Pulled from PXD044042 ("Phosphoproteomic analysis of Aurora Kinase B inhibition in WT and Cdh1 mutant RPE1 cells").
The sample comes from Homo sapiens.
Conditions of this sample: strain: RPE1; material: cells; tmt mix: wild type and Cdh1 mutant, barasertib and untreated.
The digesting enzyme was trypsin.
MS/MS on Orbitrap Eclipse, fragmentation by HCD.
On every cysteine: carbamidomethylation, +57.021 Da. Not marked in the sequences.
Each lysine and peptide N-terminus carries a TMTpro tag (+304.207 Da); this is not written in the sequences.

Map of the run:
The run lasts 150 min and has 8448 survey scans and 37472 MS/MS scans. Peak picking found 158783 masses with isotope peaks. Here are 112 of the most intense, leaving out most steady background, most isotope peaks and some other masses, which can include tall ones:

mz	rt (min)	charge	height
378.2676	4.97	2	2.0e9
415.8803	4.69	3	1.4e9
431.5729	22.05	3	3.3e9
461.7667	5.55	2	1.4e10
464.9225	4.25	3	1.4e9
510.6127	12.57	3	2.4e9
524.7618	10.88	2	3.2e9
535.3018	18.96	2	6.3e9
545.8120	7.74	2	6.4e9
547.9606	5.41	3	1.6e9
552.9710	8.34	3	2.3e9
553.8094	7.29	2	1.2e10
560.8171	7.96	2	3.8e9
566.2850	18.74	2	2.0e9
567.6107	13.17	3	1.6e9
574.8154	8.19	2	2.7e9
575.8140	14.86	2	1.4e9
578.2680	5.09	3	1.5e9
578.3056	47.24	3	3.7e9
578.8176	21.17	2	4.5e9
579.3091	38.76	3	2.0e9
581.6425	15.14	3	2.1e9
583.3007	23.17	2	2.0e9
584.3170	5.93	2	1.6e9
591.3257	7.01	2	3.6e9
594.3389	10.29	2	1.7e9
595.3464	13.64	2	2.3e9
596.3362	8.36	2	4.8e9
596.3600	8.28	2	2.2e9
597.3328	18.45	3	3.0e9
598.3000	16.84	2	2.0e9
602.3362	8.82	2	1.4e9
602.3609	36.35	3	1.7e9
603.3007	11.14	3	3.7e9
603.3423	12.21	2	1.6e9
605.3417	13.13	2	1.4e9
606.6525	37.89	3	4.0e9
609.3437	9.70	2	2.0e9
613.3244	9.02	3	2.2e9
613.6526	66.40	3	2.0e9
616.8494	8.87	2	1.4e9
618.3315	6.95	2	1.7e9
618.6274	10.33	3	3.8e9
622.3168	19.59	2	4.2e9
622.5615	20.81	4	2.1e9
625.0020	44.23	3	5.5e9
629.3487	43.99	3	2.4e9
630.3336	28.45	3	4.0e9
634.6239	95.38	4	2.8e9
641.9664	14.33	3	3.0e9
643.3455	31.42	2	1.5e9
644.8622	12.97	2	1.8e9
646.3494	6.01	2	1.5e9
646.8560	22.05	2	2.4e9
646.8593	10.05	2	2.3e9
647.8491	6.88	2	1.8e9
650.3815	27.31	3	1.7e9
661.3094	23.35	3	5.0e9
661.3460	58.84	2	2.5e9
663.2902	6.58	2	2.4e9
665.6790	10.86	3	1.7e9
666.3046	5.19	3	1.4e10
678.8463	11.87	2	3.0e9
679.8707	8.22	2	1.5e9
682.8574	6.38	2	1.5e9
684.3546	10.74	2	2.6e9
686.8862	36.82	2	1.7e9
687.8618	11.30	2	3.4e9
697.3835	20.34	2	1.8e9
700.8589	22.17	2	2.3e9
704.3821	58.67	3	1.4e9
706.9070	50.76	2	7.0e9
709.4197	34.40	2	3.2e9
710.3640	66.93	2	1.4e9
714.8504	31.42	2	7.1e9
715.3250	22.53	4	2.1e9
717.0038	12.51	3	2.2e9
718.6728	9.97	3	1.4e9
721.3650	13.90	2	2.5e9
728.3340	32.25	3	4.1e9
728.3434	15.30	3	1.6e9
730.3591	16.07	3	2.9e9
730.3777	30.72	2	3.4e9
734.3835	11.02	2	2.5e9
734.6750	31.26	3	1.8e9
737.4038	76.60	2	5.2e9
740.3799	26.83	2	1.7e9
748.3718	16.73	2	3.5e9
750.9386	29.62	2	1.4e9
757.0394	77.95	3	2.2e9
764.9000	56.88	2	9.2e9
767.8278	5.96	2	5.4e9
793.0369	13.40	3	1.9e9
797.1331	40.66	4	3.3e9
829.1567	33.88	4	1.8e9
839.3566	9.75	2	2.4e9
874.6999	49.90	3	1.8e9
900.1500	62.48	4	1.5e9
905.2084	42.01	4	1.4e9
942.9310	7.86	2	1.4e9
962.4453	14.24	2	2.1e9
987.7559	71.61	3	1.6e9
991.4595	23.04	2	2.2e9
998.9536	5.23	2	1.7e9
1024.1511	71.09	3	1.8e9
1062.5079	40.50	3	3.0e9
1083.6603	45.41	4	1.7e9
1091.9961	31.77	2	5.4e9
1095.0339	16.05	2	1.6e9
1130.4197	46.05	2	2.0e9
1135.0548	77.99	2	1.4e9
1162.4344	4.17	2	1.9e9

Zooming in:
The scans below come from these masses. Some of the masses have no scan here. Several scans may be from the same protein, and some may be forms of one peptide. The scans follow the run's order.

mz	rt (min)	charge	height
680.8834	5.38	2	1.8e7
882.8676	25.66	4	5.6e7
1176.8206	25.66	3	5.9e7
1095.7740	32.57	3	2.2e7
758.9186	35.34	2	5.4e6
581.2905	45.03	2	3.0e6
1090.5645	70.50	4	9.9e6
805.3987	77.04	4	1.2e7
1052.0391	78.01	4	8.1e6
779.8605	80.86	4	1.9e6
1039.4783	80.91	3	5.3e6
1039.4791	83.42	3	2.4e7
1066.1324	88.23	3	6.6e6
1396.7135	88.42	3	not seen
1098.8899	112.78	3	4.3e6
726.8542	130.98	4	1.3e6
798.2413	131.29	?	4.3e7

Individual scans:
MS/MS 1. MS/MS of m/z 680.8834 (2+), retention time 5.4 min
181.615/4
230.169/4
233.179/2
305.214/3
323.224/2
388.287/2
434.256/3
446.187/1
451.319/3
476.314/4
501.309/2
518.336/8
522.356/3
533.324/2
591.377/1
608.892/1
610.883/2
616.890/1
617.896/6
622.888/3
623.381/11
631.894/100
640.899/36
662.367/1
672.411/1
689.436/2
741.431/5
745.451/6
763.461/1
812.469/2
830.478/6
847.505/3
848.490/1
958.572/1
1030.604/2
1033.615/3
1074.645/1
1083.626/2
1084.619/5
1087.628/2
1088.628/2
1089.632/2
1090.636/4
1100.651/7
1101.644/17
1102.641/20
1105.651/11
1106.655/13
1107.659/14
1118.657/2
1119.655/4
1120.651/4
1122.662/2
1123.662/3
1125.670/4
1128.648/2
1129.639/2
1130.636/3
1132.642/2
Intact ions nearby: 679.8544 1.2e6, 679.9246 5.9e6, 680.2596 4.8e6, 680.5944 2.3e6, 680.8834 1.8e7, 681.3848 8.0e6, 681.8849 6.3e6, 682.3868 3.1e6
Fragment ions:
m/z 451.319: y1
m/z 522.356: y2
m/z 518.336: b2
m/z 672.411: b4
m/z 591.377: y3-H3PO4
m/z 745.451: y5-H3PO4
m/z 501.309: b2-NH3
m/z 741.431: b5-H3PO4
m/z 812.469: b6-H3PO4
m/z 631.894: parent-H3PO4++
m/z 305.214: intact tag
Candidate: GRPGS[Phospho]AK
Assignment confidence: 0.99

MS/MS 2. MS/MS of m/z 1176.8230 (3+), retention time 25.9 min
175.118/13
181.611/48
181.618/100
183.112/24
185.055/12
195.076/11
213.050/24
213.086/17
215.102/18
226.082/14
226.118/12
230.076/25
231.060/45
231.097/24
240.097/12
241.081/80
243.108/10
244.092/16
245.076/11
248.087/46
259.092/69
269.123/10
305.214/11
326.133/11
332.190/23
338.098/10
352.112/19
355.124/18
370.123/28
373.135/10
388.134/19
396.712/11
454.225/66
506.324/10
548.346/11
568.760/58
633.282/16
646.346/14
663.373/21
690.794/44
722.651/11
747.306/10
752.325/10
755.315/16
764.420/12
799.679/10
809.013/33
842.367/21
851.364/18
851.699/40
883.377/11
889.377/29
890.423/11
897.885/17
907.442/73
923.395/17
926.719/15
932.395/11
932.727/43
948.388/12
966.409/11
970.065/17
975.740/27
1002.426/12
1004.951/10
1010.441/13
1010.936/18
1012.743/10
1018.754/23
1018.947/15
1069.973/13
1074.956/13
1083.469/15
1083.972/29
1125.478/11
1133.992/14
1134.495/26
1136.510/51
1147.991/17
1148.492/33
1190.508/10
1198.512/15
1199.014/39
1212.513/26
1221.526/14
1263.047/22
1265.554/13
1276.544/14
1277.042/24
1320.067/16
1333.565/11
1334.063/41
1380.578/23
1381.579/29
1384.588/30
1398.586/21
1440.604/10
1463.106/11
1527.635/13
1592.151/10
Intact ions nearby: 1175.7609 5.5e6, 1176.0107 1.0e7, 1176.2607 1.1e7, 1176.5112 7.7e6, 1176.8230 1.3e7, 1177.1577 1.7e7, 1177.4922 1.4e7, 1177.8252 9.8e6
Fragment ions:
m/z 248.087: y2
m/z 548.346: b2
m/z 663.373: b3
m/z 332.190: b3++
m/z 396.712: b4++
m/z 907.442: b5
m/z 454.225: b5++
m/z 1136.510: b7
m/z 568.760: b7++
m/z 1265.554: b8
m/z 633.282: b8++
m/z 1380.578: b9
m/z 690.794: b9++
m/z 755.315: b10++
m/z 897.885: b12++
m/z 1018.947: b14++
m/z 1083.469: b15++
m/z 1147.991: b16++
m/z 1212.513: b17++
m/z 1276.544: b18++
m/z 1333.565: b19++
m/z 230.076: y2-H2O
m/z 231.060: y2-NH3
m/z 646.346: b3-NH3
m/z 890.423: b5-NH3
m/z 889.377: b12-NH3++
m/z 1010.441: b14-NH3++
m/z 355.124: internal NEE-H2O
m/z 370.123: internal EEE-H2O
m/z 373.135: internal NEE
m/z 388.134: internal EEE
m/z 305.214: intact tag
m/z 1010.936: b14-NH3++ isotope
m/z 1083.972: b15++ isotope
m/z 1148.492: b16++ isotope
m/z 1277.042: b18++ isotope
m/z 1381.579: b9 isotope
Candidate: SRDEDNDEDEERLEEEEQNEEEEVDN
Assignment confidence: 0.99

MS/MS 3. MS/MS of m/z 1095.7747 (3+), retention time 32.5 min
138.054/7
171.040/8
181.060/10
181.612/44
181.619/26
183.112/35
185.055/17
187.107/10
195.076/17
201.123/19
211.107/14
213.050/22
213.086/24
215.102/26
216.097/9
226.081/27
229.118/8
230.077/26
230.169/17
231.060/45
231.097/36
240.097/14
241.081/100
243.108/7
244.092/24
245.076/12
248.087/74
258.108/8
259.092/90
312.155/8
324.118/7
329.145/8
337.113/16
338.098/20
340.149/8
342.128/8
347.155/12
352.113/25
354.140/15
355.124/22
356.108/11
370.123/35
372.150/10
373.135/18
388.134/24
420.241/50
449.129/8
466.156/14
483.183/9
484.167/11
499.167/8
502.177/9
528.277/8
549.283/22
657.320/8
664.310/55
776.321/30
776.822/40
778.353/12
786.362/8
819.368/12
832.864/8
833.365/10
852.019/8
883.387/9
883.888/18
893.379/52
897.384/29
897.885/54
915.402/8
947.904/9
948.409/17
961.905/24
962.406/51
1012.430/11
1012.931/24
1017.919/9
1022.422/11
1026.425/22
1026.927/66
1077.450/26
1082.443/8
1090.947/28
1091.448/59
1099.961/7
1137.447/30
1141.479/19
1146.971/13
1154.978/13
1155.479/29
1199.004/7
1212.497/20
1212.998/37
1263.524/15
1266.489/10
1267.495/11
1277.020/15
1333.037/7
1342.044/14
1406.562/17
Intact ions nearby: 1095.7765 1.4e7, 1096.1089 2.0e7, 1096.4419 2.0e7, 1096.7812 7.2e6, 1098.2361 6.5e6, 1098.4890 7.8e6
Compared with scan 2, this peptide measures about 243.14 Da lighter. Shared peaks include that scan's y2. Moved by the same mass, divided by the ion's charge: that scan's b5 to 664.310 (b3 here), b7 to 893.379 (b5 here), b8 to 1022.422 (b6 here), b9 to 1137.447 (b7 here), b12++ to 776.321 (b10++ here).
Fragment ions:
m/z 248.087: y2
m/z 347.155: y3
m/z 420.241: b1
m/z 549.283: b2
m/z 664.310: b3
m/z 778.353: b4
m/z 893.379: b5
m/z 1022.422: b6
m/z 1137.447: b7
m/z 1266.489: b8
m/z 776.321: b10++
m/z 832.864: b11++
m/z 897.384: b12++
m/z 961.905: b13++
m/z 1026.425: b14++
m/z 1090.947: b15++
m/z 1154.978: b16++
m/z 230.077: y2-H2O
m/z 231.060: y2-NH3
m/z 329.145: y3-H2O
m/z 1017.919: b14-NH3++
m/z 1082.443: b15-NH3++
m/z 354.140: internal EQN-H2O
m/z 355.124: internal NEE-H2O
m/z 370.123: internal EEE-H2O
m/z 372.150: internal EQN
m/z 373.135: internal NEE
m/z 388.134: internal EEE
m/z 502.177: internal NEEE
m/z 528.277: internal EERL
m/z 776.822: b10++ isotope
m/z 833.365: b11++ isotope
m/z 897.885: b12++ isotope
m/z 962.406: b13++ isotope
m/z 1091.448: b15++ isotope
m/z 1155.479: b16++ isotope
m/z 1267.495: b8 isotope
Candidate: DEDNDEDEERLEEEEQNEEEEVDN
Assignment confidence: 0.99

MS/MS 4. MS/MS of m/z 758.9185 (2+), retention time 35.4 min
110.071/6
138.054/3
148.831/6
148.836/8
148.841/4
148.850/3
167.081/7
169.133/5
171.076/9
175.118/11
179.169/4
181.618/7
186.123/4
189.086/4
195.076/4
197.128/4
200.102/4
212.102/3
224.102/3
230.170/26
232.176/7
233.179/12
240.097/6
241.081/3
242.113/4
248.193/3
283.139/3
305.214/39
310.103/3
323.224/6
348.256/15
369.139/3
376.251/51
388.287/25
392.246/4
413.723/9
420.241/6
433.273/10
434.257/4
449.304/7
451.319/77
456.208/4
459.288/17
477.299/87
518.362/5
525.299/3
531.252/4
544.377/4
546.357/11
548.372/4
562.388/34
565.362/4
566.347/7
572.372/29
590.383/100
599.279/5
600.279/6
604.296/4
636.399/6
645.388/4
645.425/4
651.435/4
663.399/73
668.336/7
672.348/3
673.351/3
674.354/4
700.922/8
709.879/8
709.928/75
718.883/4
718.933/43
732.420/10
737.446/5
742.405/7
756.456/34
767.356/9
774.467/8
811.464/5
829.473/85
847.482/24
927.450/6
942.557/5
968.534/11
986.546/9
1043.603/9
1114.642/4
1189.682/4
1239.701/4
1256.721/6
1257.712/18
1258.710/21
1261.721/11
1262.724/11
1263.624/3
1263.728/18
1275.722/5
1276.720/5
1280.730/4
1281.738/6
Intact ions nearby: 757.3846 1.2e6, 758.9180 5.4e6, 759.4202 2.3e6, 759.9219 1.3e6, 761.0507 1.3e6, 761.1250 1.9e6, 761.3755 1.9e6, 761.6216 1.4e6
Fragment ions:
m/z 451.319: y1
m/z 566.347: y2
m/z 663.399: y3
m/z 927.450: y5
m/z 376.251: b1
m/z 477.299: b2
m/z 590.383: b3
m/z 645.388: y3-H2O
m/z 732.420: y4-H3PO4
m/z 829.473: y5-H3PO4
m/z 942.557: y6-H3PO4
m/z 1043.603: y7-H3PO4
m/z 459.288: b2-H2O
m/z 572.372: b3-H2O
m/z 756.456: b5-H3PO4
m/z 968.534: b7-H3PO4
m/z 348.256: a1
m/z 449.304: a2
m/z 562.388: a3
m/z 709.928: parent-H3PO4++
m/z 305.214: intact tag
Candidate: ATLPS[Phospho]PDK
Assignment confidence: 0.99

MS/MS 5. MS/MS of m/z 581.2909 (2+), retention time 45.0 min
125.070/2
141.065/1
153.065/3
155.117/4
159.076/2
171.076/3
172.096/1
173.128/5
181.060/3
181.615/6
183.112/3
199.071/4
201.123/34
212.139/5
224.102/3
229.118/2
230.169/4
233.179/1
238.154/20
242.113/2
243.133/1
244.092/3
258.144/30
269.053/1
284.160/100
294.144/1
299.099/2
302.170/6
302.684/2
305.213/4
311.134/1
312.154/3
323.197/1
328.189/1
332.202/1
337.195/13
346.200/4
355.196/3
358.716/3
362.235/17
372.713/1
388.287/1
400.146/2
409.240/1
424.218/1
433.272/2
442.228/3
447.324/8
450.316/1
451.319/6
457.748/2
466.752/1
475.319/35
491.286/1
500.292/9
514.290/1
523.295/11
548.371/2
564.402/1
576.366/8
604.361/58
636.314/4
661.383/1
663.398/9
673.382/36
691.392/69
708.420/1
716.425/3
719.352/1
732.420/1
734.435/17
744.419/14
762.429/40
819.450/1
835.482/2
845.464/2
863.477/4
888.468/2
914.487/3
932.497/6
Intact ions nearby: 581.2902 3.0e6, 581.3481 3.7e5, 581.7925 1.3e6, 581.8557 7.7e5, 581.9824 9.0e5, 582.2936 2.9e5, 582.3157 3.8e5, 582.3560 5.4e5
Fragment ions:
m/z 299.099: y2
m/z 400.146: y3
m/z 362.235: b1
m/z 475.319: b2
m/z 604.361: b3
m/z 691.392: b4
m/z 762.429: b5
m/z 863.477: b6
m/z 201.123: y2-H3PO4
m/z 302.170: y3-H3PO4
m/z 673.382: b4-H2O
m/z 744.419: b5-H2O
m/z 845.464: b6-H2O
m/z 932.497: b7-H3PO4
m/z 447.324: a2
m/z 576.366: a3
m/z 663.398: a4
m/z 734.435: a5
m/z 835.482: a6
m/z 141.065: internal SA-H2O
m/z 159.076: internal SA
m/z 243.133: internal LE
m/z 269.053: internal TS[Phospho]
m/z 305.213: intact tag
Candidate: GLESATS[Phospho]L
Assignment confidence: 0.99

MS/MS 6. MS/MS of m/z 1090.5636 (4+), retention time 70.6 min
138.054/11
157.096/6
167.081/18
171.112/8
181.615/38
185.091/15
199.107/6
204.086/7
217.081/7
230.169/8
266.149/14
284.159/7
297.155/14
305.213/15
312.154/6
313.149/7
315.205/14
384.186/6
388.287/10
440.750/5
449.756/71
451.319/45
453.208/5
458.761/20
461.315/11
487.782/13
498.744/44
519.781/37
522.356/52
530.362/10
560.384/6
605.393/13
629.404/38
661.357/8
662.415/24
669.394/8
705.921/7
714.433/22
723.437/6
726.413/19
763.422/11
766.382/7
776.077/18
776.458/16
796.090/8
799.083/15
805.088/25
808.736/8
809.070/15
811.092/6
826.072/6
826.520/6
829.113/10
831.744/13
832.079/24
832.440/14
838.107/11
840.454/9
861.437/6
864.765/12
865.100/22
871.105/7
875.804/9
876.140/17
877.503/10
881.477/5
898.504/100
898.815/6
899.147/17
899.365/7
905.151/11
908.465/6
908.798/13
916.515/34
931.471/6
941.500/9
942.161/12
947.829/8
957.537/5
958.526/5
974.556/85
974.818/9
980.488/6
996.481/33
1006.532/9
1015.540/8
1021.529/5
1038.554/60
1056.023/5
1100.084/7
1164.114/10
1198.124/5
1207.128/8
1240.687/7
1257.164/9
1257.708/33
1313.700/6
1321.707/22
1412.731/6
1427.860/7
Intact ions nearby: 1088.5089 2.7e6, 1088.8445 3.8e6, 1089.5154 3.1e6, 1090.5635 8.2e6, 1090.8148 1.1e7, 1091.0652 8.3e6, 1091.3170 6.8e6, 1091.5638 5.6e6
Fragment ions:
m/z 451.319: y1
m/z 522.356: y2
m/z 669.394: y3
m/z 726.413: y4
m/z 840.454: y5
m/z 941.500: y6
m/z 1038.554: y7
m/z 519.781: y7++
m/z 1321.707: y10
m/z 661.357: y10++
m/z 461.315: b1
m/z 560.384: b2
m/z 996.481: b6
m/z 498.744: b6++
m/z 763.422: b8++
m/z 808.736: b17+++
m/z 908.465: b20+++
m/z 980.488: b22+++
m/z 605.393: y3-CH4SO
m/z 662.415: y4-CH4SO
m/z 776.458: y5-CH4SO
m/z 877.503: y6-CH4SO
m/z 974.556: y7-CH4SO
m/z 1021.529: y7-NH3
m/z 487.782: y7-CH4SO++
m/z 1257.708: y10-CH4SO
m/z 629.404: b3-H3PO4
m/z 315.205: b3-H3PO4++
m/z 898.504: b6-H3PO4
m/z 449.756: b6-H3PO4++
m/z 1427.860: b8-H3PO4
m/z 714.433: b8-H3PO4++
m/z 1015.540: b14-H3PO4++
m/z 1056.023: b14-NH3++
m/z 1207.128: b18-H3PO4++
m/z 157.096: internal SP-CO
m/z 167.081: internal SP-H2O
m/z 171.112: internal PT-CO
m/z 185.091: internal SP
m/z 199.107: internal PT
m/z 217.081: internal SE
m/z 266.149: internal VPS-H2O
m/z 284.159: internal VPS
m/z 297.155: internal PAQ
m/z 313.149: internal PTN
m/z 384.186: internal SPAQ
m/z 530.362: internal PK
m/z 305.213: intact tag
m/z 809.070: b17+++ isotope
m/z 908.798: b20+++ isotope
Candidate: RVS[Phospho]GPDPKPGSNCSPAQSVLSEVPSVPTNGM[Oxidation]AK
Assignment confidence: 0.99

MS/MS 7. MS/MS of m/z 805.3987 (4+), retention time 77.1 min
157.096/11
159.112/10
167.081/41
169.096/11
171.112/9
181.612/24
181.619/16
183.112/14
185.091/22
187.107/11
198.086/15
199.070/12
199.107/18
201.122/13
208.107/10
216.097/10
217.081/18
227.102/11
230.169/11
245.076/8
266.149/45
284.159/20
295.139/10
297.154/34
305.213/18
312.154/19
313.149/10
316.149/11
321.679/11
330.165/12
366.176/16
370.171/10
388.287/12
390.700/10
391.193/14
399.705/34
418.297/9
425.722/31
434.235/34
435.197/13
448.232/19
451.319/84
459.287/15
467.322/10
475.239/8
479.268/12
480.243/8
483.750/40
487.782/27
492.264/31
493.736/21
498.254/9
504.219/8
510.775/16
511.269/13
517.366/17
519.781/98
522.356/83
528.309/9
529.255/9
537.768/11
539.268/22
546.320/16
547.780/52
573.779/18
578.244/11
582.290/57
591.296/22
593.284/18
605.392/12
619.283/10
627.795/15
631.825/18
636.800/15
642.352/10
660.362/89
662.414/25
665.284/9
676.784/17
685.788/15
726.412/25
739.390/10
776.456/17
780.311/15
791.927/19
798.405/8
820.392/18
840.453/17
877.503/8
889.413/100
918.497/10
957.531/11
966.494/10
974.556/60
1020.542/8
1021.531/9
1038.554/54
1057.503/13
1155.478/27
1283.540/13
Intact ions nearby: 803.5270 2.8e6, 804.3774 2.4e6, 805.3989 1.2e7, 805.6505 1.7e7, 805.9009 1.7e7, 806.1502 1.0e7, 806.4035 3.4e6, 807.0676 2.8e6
Against scan 6, this peptide measures about 1140.66 Da lighter. Shared peaks include scan 6's y1, y2, y4, y5, y7 and y7++.
Fragment ions:
m/z 451.319: y1
m/z 522.356: y2
m/z 726.412: y4
m/z 840.453: y5
m/z 1038.554: y7
m/z 519.781: y7++
m/z 459.287: b2
m/z 546.320: b3
m/z 660.362: b4
m/z 820.392: b5
m/z 1155.478: b8
m/z 1283.540: b9
m/z 605.392: y3-CH4SO
m/z 662.414: y4-CH4SO
m/z 776.456: y5-CH4SO
m/z 877.503: y6-CH4SO
m/z 974.556: y7-CH4SO
m/z 1020.542: y7-H2O
m/z 1021.531: y7-NH3
m/z 487.782: y7-CH4SO++
m/z 510.775: y7-H2O++
m/z 511.269: y7-NH3++
m/z 528.309: b3-H2O
m/z 642.352: b4-H2O
m/z 889.413: b6-H3PO4
m/z 1057.503: b8-H3PO4
m/z 266.149: internal VPS-H2O
m/z 284.159: internal VPS
m/z 295.139: internal PTN-H2O
m/z 297.154: internal PAQ
m/z 312.154: internal LSE-H2O
m/z 313.149: internal PTN
m/z 316.149: internal SEV
m/z 330.165: internal LSE
m/z 370.171: internal PTNG
m/z 305.213: intact tag
Candidate: PGSNCS[Phospho]PAQSVLSEVPSVPTNGM[Oxidation]AK
Assignment confidence: 0.99

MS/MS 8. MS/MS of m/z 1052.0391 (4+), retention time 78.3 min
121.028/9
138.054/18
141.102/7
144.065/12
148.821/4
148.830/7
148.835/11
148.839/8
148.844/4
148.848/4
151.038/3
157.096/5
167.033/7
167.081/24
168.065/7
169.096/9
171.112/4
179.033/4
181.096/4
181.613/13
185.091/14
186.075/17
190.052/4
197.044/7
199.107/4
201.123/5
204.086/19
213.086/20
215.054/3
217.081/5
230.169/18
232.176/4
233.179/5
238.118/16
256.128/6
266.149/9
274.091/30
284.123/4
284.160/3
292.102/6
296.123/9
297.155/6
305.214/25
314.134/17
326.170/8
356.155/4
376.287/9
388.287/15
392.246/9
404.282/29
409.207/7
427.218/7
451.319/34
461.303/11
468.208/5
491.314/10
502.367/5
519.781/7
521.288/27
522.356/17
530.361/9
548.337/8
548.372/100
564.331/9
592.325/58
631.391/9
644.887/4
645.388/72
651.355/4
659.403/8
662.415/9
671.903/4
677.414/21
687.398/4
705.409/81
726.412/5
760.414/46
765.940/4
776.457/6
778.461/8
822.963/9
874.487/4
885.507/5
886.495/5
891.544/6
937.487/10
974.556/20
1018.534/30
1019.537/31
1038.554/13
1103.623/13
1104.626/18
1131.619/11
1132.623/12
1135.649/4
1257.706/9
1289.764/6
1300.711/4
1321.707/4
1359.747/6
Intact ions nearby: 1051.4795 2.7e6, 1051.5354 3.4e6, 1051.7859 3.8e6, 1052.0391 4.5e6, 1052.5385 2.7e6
Fragment ions:
m/z 451.319: y1
m/z 522.356: y2
m/z 726.412: y4
m/z 1038.554: y7
m/z 519.781: y7++
m/z 1321.707: y10
m/z 404.282: b1
m/z 491.314: b2
m/z 548.337: b3
m/z 645.388: b4
m/z 760.414: b5
m/z 1289.764: b7
m/z 765.940: b10++
m/z 822.963: b11++
m/z 662.415: y4-CH4SO
m/z 776.457: y5-CH4SO
m/z 974.556: y7-CH4SO
m/z 1257.706: y10-CH4SO
m/z 937.487: b13-H3PO4++
m/z 376.287: a1
m/z 266.149: internal VPS-H2O
m/z 284.160: internal VPS
m/z 297.155: internal PAQ
m/z 326.170: internal EVP
m/z 356.155: internal PGSN
m/z 885.507: internal PKPGSN
m/z 305.214: intact tag
Candidate: VSGPDPKPGSNCS[Phospho]PAQSVLSEVPSVPTNGM[Oxidation]AK picked at isotope +2
Assignment confidence: 0.85
Lower-ranked matches: none of these, 0.15

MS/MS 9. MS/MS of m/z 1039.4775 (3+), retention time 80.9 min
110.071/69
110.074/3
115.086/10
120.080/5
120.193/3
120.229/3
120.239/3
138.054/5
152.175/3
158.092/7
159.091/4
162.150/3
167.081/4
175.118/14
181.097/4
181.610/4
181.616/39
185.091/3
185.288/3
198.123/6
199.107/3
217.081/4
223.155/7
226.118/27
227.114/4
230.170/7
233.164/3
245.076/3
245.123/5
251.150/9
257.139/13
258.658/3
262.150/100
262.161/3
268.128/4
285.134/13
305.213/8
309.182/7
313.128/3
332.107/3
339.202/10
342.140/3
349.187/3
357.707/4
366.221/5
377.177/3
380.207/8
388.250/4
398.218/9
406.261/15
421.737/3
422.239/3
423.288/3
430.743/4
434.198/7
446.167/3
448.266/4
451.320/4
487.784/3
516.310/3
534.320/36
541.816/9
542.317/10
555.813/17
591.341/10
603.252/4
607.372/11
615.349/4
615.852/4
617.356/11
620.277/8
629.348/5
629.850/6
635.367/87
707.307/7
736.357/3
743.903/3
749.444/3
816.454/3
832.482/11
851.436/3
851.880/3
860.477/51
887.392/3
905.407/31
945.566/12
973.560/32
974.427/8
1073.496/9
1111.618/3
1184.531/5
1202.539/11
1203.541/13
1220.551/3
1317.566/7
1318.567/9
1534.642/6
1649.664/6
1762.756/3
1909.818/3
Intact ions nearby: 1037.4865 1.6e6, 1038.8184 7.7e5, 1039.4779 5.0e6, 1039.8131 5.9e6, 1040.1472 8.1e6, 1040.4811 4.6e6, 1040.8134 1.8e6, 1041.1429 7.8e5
Fragment ions:
m/z 175.118: y1
m/z 262.150: y2
m/z 377.177: y3
m/z 434.198: y4
m/z 620.277: y5
m/z 707.307: y6
m/z 905.407: y8
m/z 406.261: b1
m/z 534.320: b2
m/z 635.367: b3
m/z 860.477: b5
m/z 973.560: b6
m/z 555.813: b7++
m/z 629.348: b8++
m/z 851.436: b12++
m/z 158.092: y1-NH3
m/z 245.123: y2-NH3
m/z 603.252: y5-NH3
m/z 887.392: y8-H2O
m/z 974.427: y9-H3PO4
m/z 1073.496: y10-H3PO4
m/z 1202.539: y11-H3PO4
m/z 1317.566: y12-H3PO4
m/z 516.310: b2-H2O
m/z 617.356: b3-H2O
m/z 607.372: a3
m/z 832.482: a5
m/z 945.566: a6
m/z 181.097: internal TP-H2O
m/z 198.123: internal PQ-CO
m/z 199.107: internal TP
m/z 217.081: internal DT
m/z 223.155: internal LH-CO
m/z 226.118: internal PQ
m/z 245.076: internal DE
m/z 251.150: internal LH
m/z 257.139: internal HF-CO
m/z 285.134: internal HF
m/z 332.107: internal DTD
m/z 339.202: internal PQL
m/z 398.218: internal LHF
m/z 446.167: internal SWGD
m/z 110.071: immonium H
m/z 120.080: immonium F
m/z 159.091: immonium W
m/z 305.213: intact tag
m/z 629.850: b8++ isotope
m/z 1203.541: y11-H3PO4 isotope
m/z 1318.567: y12-H3PO4 isotope
Candidate: TQTPQLHFLDTDDEVS[Phospho]PTSWGDSR
Assignment confidence: 0.99

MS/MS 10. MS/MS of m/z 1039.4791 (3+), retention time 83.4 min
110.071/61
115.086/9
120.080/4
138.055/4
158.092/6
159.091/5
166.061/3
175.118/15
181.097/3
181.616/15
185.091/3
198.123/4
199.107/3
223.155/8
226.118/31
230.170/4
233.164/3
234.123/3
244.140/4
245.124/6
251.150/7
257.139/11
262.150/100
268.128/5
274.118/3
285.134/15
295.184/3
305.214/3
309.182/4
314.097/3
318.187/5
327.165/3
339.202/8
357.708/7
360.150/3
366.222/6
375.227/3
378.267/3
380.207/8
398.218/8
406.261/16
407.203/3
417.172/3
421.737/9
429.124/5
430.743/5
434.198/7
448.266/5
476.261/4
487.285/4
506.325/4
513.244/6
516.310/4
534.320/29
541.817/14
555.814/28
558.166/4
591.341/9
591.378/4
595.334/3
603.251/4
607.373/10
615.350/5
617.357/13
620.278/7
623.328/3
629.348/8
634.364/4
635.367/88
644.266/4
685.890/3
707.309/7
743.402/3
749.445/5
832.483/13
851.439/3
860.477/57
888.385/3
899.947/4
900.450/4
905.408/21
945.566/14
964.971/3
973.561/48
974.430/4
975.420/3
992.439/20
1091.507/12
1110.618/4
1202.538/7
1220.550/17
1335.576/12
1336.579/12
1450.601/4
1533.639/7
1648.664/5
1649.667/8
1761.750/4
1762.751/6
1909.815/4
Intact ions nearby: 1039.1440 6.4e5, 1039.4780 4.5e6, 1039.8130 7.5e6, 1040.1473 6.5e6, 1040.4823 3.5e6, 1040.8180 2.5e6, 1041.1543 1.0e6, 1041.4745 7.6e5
The same precursor as scan 9, but 3 min later. A modification may sit on another residue here, which would move the fragments between the two sites. Recurring here: scan 9's b7++, b8++, y1, y2, y4, y5, y6 and y8.
Fragment ions:
m/z 175.118: y1
m/z 262.150: y2
m/z 434.198: y4
m/z 620.278: y5
m/z 707.309: y6
m/z 905.408: y8
m/z 992.439: y9
m/z 1091.507: y10
m/z 1220.550: y11
m/z 1335.576: y12
m/z 1450.601: y13
m/z 406.261: b1
m/z 534.320: b2
m/z 635.367: b3
m/z 860.477: b5
m/z 973.561: b6
m/z 1110.618: b7
m/z 555.814: b7++
m/z 629.348: b8++
m/z 685.890: b9++
m/z 743.402: b10++
m/z 158.092: y1-NH3
m/z 244.140: y2-H2O
m/z 245.124: y2-NH3
m/z 360.150: y3-NH3
m/z 417.172: y4-NH3
m/z 603.251: y5-NH3
m/z 888.385: y8-NH3
m/z 974.430: y9-H2O
m/z 975.420: y9-NH3
m/z 1202.538: y11-H2O
m/z 1533.639: y14-H3PO4
m/z 1648.664: y15-H3PO4
m/z 1761.750: y16-H3PO4
m/z 516.310: b2-H2O
m/z 617.357: b3-H2O
m/z 899.947: b13-H3PO4++
m/z 378.267: a1
m/z 506.325: a2
m/z 607.373: a3
m/z 832.483: a5
m/z 945.566: a6
m/z 181.097: internal TP-H2O
m/z 185.091: internal SP
m/z 198.123: internal PQ-CO
m/z 199.107: internal TP
m/z 223.155: internal LH-CO
m/z 226.118: internal PQ
m/z 251.150: internal LH
m/z 257.139: internal HF-CO
m/z 274.118: internal SW
m/z 285.134: internal HF
m/z 327.165: internal QTP
m/z 339.202: internal PQL
m/z 398.218: internal LHF
m/z 476.261: internal PQLH
m/z 513.244: internal HFLD
m/z 623.328: internal PQLHF
m/z 644.266: internal PTSWGD
m/z 110.071: immonium H
m/z 120.080: immonium F
m/z 159.091: immonium W
m/z 305.214: intact tag
m/z 900.450: b13-H3PO4++ isotope
m/z 1336.579: y12 isotope
m/z 1649.667: y15-H3PO4 isotope
m/z 1762.751: y16-H3PO4 isotope
Candidate: TQTPQLHFLDT[Phospho]DDEVSPTSWGDSR
Assignment confidence: 0.99

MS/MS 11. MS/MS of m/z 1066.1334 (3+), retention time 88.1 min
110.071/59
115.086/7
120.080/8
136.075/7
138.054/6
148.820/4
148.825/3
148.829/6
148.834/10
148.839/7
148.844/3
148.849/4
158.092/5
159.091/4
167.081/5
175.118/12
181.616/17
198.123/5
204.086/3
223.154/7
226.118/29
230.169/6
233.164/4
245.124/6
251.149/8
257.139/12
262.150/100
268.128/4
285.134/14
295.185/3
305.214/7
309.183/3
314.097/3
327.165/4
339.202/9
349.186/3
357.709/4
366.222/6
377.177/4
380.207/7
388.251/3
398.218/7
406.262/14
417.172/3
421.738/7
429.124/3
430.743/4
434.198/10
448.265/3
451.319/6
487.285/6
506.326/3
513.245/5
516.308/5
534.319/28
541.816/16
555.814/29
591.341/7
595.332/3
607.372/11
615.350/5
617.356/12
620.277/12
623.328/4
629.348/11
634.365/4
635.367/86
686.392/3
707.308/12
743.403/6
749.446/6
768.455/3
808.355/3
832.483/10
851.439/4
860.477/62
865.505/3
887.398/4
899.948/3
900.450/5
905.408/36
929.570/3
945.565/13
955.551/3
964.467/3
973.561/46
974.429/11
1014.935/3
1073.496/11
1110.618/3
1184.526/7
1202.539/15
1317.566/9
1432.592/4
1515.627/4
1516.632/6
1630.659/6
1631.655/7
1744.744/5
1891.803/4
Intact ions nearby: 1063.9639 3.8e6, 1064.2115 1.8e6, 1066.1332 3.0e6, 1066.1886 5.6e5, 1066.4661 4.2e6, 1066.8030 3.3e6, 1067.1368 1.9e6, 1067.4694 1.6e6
Against scan 10, the neutral mass is about 79.96 Da heavier. Recurring here: scan 10's b8++, b10++, y1, y2, y4, y5, y6 and y8.
Fragment ions:
m/z 175.118: y1
m/z 262.150: y2
m/z 377.177: y3
m/z 434.198: y4
m/z 620.277: y5
m/z 707.308: y6
m/z 808.355: y7
m/z 905.408: y8
m/z 406.262: b1
m/z 534.319: b2
m/z 635.367: b3
m/z 860.477: b5
m/z 973.561: b6
m/z 1110.618: b7
m/z 555.814: b7++
m/z 629.348: b8++
m/z 743.403: b10++
m/z 158.092: y1-NH3
m/z 245.124: y2-NH3
m/z 417.172: y4-NH3
m/z 887.398: y8-H2O
m/z 974.429: y9-H3PO4
m/z 1073.496: y10-H3PO4
m/z 1202.539: y11-H3PO4
m/z 1317.566: y12-H3PO4
m/z 1432.592: y13-H3PO4
m/z 516.308: b2-H2O
m/z 617.356: b3-H2O
m/z 955.551: b6-H2O
m/z 899.948: b13-H3PO4++
m/z 964.467: b14-H3PO4++
m/z 506.326: a2
m/z 607.372: a3
m/z 832.483: a5
m/z 945.565: a6
m/z 198.123: internal PQ-CO
m/z 223.154: internal LH-CO
m/z 226.118: internal PQ
m/z 251.149: internal LH
m/z 257.139: internal HF-CO
m/z 285.134: internal HF
m/z 327.165: internal QTP
m/z 339.202: internal PQL
m/z 398.218: internal LHF
m/z 513.245: internal HFLD
m/z 623.328: internal PQLHF
m/z 110.071: immonium H
m/z 120.080: immonium F
m/z 159.091: immonium W
m/z 305.214: intact tag
m/z 900.450: b13-H3PO4++ isotope
Candidate: TQTPQLHFLDT[Phospho]DDEVS[Phospho]PTSWGDSR
Assignment confidence: 0.99

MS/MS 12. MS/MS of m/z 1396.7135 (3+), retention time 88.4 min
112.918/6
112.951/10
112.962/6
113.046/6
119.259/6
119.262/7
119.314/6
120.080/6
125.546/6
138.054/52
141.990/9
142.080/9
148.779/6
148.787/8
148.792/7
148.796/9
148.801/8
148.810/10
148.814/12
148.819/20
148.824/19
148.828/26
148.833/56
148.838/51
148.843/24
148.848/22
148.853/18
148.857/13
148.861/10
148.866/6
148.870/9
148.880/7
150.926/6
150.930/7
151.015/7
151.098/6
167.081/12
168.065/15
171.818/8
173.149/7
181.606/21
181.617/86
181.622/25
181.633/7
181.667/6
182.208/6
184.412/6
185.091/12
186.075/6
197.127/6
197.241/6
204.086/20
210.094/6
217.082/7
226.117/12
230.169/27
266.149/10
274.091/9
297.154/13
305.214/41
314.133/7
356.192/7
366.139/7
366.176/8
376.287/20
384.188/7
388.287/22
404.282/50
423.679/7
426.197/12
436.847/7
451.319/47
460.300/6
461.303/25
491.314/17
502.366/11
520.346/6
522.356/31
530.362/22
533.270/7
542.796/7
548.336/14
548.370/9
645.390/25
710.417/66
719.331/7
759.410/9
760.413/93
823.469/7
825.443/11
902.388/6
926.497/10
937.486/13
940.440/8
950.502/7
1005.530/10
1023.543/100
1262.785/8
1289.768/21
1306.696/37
Fragment ions:
m/z 451.319: y1
m/z 522.356: y2
m/z 710.417: y4
m/z 825.443: y5
m/z 926.497: y6
m/z 1023.543: y7
m/z 1306.696: y10
m/z 404.282: b1
m/z 491.314: b2
m/z 548.336: b3
m/z 645.390: b4
m/z 760.413: b5
m/z 1289.768: b7
m/z 1005.530: y7-H2O
m/z 937.486: b13-H3PO4++
m/z 376.287: a1
m/z 297.154: internal PAQ
m/z 314.133: internal PTN[Deamidated]
m/z 384.188: internal SPAQ
m/z 305.214: intact tag
Candidate: VSGPDPKPGS[Phospho]NCSPAQSVLSEVPSVPTN[Deamidated]GMAK
Assignment confidence: 0.90

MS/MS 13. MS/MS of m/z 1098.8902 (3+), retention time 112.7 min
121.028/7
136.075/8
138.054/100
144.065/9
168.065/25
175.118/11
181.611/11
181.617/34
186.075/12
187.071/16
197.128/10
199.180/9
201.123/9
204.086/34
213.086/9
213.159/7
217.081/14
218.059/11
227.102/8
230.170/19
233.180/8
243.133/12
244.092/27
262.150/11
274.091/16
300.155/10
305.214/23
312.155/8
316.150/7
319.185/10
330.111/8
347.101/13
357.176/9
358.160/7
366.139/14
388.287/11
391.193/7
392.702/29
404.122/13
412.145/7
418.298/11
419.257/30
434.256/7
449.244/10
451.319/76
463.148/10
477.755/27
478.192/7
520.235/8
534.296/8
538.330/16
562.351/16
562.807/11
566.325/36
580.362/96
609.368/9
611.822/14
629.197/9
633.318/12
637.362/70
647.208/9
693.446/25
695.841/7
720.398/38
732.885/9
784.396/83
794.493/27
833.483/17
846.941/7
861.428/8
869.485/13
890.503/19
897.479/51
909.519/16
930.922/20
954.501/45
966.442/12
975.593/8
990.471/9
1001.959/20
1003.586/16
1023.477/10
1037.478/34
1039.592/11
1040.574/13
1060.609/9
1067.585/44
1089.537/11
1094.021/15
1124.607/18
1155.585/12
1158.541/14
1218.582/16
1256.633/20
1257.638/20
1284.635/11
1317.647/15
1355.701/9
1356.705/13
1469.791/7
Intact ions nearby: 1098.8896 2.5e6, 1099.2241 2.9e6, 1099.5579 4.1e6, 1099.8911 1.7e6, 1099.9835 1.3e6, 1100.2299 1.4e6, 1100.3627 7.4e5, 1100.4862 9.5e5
Fragment ions:
m/z 451.319: y1
m/z 580.362: y2
m/z 693.446: y3
m/z 794.493: y4
m/z 909.519: y5
m/z 1155.585: y7
m/z 1256.633: y8
m/z 1355.701: y9
m/z 419.257: b1
m/z 566.325: b2
m/z 637.362: b3
m/z 784.396: b4
m/z 897.479: b5
m/z 954.501: b6
m/z 1067.585: b7
m/z 1124.607: b8
m/z 1284.635: b9
m/z 562.351: y2-H2O
m/z 720.398: b4-CH4SO
m/z 833.483: b5-CH4SO
m/z 890.503: b6-CH4SO
m/z 1003.586: b7-CH4SO
m/z 1060.609: b8-CH4SO
m/z 538.330: a2
m/z 609.368: a3
m/z 869.485: a5
m/z 1039.592: a7
m/z 244.092: internal GEG
m/z 300.155: internal GEI
m/z 316.150: internal VTD
m/z 347.101: internal CGE
m/z 357.176: internal GGEI
m/z 404.122: internal GCGE
m/z 463.148: internal TDMD
m/z 305.214: intact tag
m/z 1257.638: y8 isotope
m/z 1356.705: y9 isotope
Candidate: NFAM[Oxidation]IGLGCGEGGEIIVTDMDTIEK
Assignment confidence: 0.99

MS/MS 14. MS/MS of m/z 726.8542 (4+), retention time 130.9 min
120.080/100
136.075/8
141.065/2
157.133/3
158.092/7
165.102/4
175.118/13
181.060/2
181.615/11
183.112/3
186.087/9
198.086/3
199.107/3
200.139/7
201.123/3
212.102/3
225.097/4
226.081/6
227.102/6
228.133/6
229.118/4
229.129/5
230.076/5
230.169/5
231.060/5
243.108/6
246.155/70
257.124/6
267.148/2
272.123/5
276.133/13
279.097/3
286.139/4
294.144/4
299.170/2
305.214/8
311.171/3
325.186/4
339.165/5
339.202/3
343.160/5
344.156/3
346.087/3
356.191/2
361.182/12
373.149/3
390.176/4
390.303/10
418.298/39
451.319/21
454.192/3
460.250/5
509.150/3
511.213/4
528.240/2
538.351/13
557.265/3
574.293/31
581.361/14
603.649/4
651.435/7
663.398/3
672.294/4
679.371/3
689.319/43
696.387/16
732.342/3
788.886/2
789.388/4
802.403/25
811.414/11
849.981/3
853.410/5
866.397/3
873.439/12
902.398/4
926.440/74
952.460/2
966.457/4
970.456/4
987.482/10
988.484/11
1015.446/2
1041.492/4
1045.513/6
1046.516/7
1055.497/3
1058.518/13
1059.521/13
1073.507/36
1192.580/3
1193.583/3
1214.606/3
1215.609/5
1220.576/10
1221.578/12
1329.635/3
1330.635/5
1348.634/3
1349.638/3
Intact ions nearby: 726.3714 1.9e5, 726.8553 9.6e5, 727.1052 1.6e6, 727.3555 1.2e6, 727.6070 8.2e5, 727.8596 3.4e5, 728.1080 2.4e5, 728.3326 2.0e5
Fragment ions:
m/z 175.118: y1
m/z 246.155: y2
m/z 361.182: y3
m/z 460.250: y4
m/z 574.293: y5
m/z 689.319: y6
m/z 802.403: y7
m/z 873.439: y8
m/z 987.482: y9
m/z 1058.518: y10
m/z 1214.606: y12
m/z 1329.635: y13
m/z 418.298: b1
m/z 581.361: b2
m/z 696.387: b3
m/z 811.414: b4
m/z 926.440: b5
m/z 1073.507: b6
m/z 1220.576: b7
m/z 1348.634: b8
m/z 158.092: y1-NH3
m/z 229.129: y2-NH3
m/z 344.156: y3-NH3
m/z 557.265: y5-NH3
m/z 672.294: y6-NH3
m/z 970.456: y9-NH3
m/z 1041.492: y10-NH3
m/z 1055.497: b6-H2O
m/z 1330.635: b8-H2O
m/z 390.303: a1
m/z 1045.513: a6
m/z 1192.580: a7
m/z 186.087: internal AN
m/z 200.139: internal NL-CO
m/z 201.123: internal LD-CO
m/z 228.133: internal NL
m/z 229.118: internal LD
m/z 230.076: internal DN
m/z 231.060: internal DD
m/z 243.108: internal QN
m/z 257.124: internal ANA
m/z 272.123: internal DGV
m/z 276.133: internal FQ
m/z 279.097: internal YD
m/z 286.139: internal LDG
m/z 299.170: internal NAL
m/z 343.160: internal NLD
m/z 346.087: internal DDD
m/z 356.191: internal QNL
m/z 390.176: internal FQN
m/z 509.150: internal YDDD
m/z 120.080: immonium F
m/z 136.075: immonium Y
m/z 305.214: intact tag
m/z 988.484: y9 isotope
m/z 1046.516: a6 isotope
m/z 1059.521: y10 isotope
m/z 1193.583: a7 isotope
m/z 1221.578: b7 isotope
m/z 1349.638: b8 isotope
Candidate: IYDDDFFQNLDGVANALDNVDAR
Assignment confidence: 0.99

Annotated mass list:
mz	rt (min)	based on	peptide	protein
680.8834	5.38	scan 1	GRPGS[Phospho]AK	SMG6
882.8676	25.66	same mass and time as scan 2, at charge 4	SRDEDNDEDEERLEEEEQNEEEEVDN	POLE3
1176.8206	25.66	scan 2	SRDEDNDEDEERLEEEEQNEEEEVDN	POLE3
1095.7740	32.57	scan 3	DEDNDEDEERLEEEEQNEEEEVDN	POLE3
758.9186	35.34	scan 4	ATLPS[Phospho]PDK	UBA1
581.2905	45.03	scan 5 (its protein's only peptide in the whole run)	GLESATS[Phospho]L	RNASEH2A (rests on one peptide)
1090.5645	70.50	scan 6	RVS[Phospho]GPDPKPGSNCSPAQSVLSEVPSVPTNGM[Oxidation]AK	UBA1
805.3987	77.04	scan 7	PGSNCS[Phospho]PAQSVLSEVPSVPTNGM[Oxidation]AK	UBA1
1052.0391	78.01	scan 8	VSGPDPKPGSNCS[Phospho]PAQSVLSEVPSVPTNGM[Oxidation]AK picked at isotope +2	UBA1
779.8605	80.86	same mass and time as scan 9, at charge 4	TQTPQLHFLDTDDEVS[Phospho]PTSWGDSR	SMG6
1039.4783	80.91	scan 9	TQTPQLHFLDTDDEVS[Phospho]PTSWGDSR	SMG6
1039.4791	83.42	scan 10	TQTPQLHFLDT[Phospho]DDEVSPTSWGDSR	SMG6
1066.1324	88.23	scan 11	TQTPQLHFLDT[Phospho]DDEVS[Phospho]PTSWGDSR	SMG6
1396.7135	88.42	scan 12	VSGPDPKPGS[Phospho]NCSPAQSVLSEVPSVPTN[Deamidated]GMAK	UBA1
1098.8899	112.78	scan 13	NFAM[Oxidation]IGLGCGEGGEIIVTDMDTIEK	UBA1
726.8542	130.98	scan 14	IYDDDFFQNLDGVANALDNVDAR	UBA1
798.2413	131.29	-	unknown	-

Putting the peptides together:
- Scans 1, 9, 10 and 11: 2 peptides of Telomerase-binding protein EST1A (SMG6, Q86US8). These scans cover residues 236-242 and 469-492 of its 1419 residues.
- Scans 2 and 3: 2 peptides of DNA polymerase epsilon subunit 3 (POLE3, Q9NRF9). These scans cover residues 122-147 of its 147 residues.
- Scans 4, 6, 7, 8, 12, 13 and 14: 6 peptides of Ubiquitin-like modifier-activating enzyme 1 (UBA1, P22314). These scans cover residues 11-43, 486-510, 559-581 and 831-838 of its 1058 residues.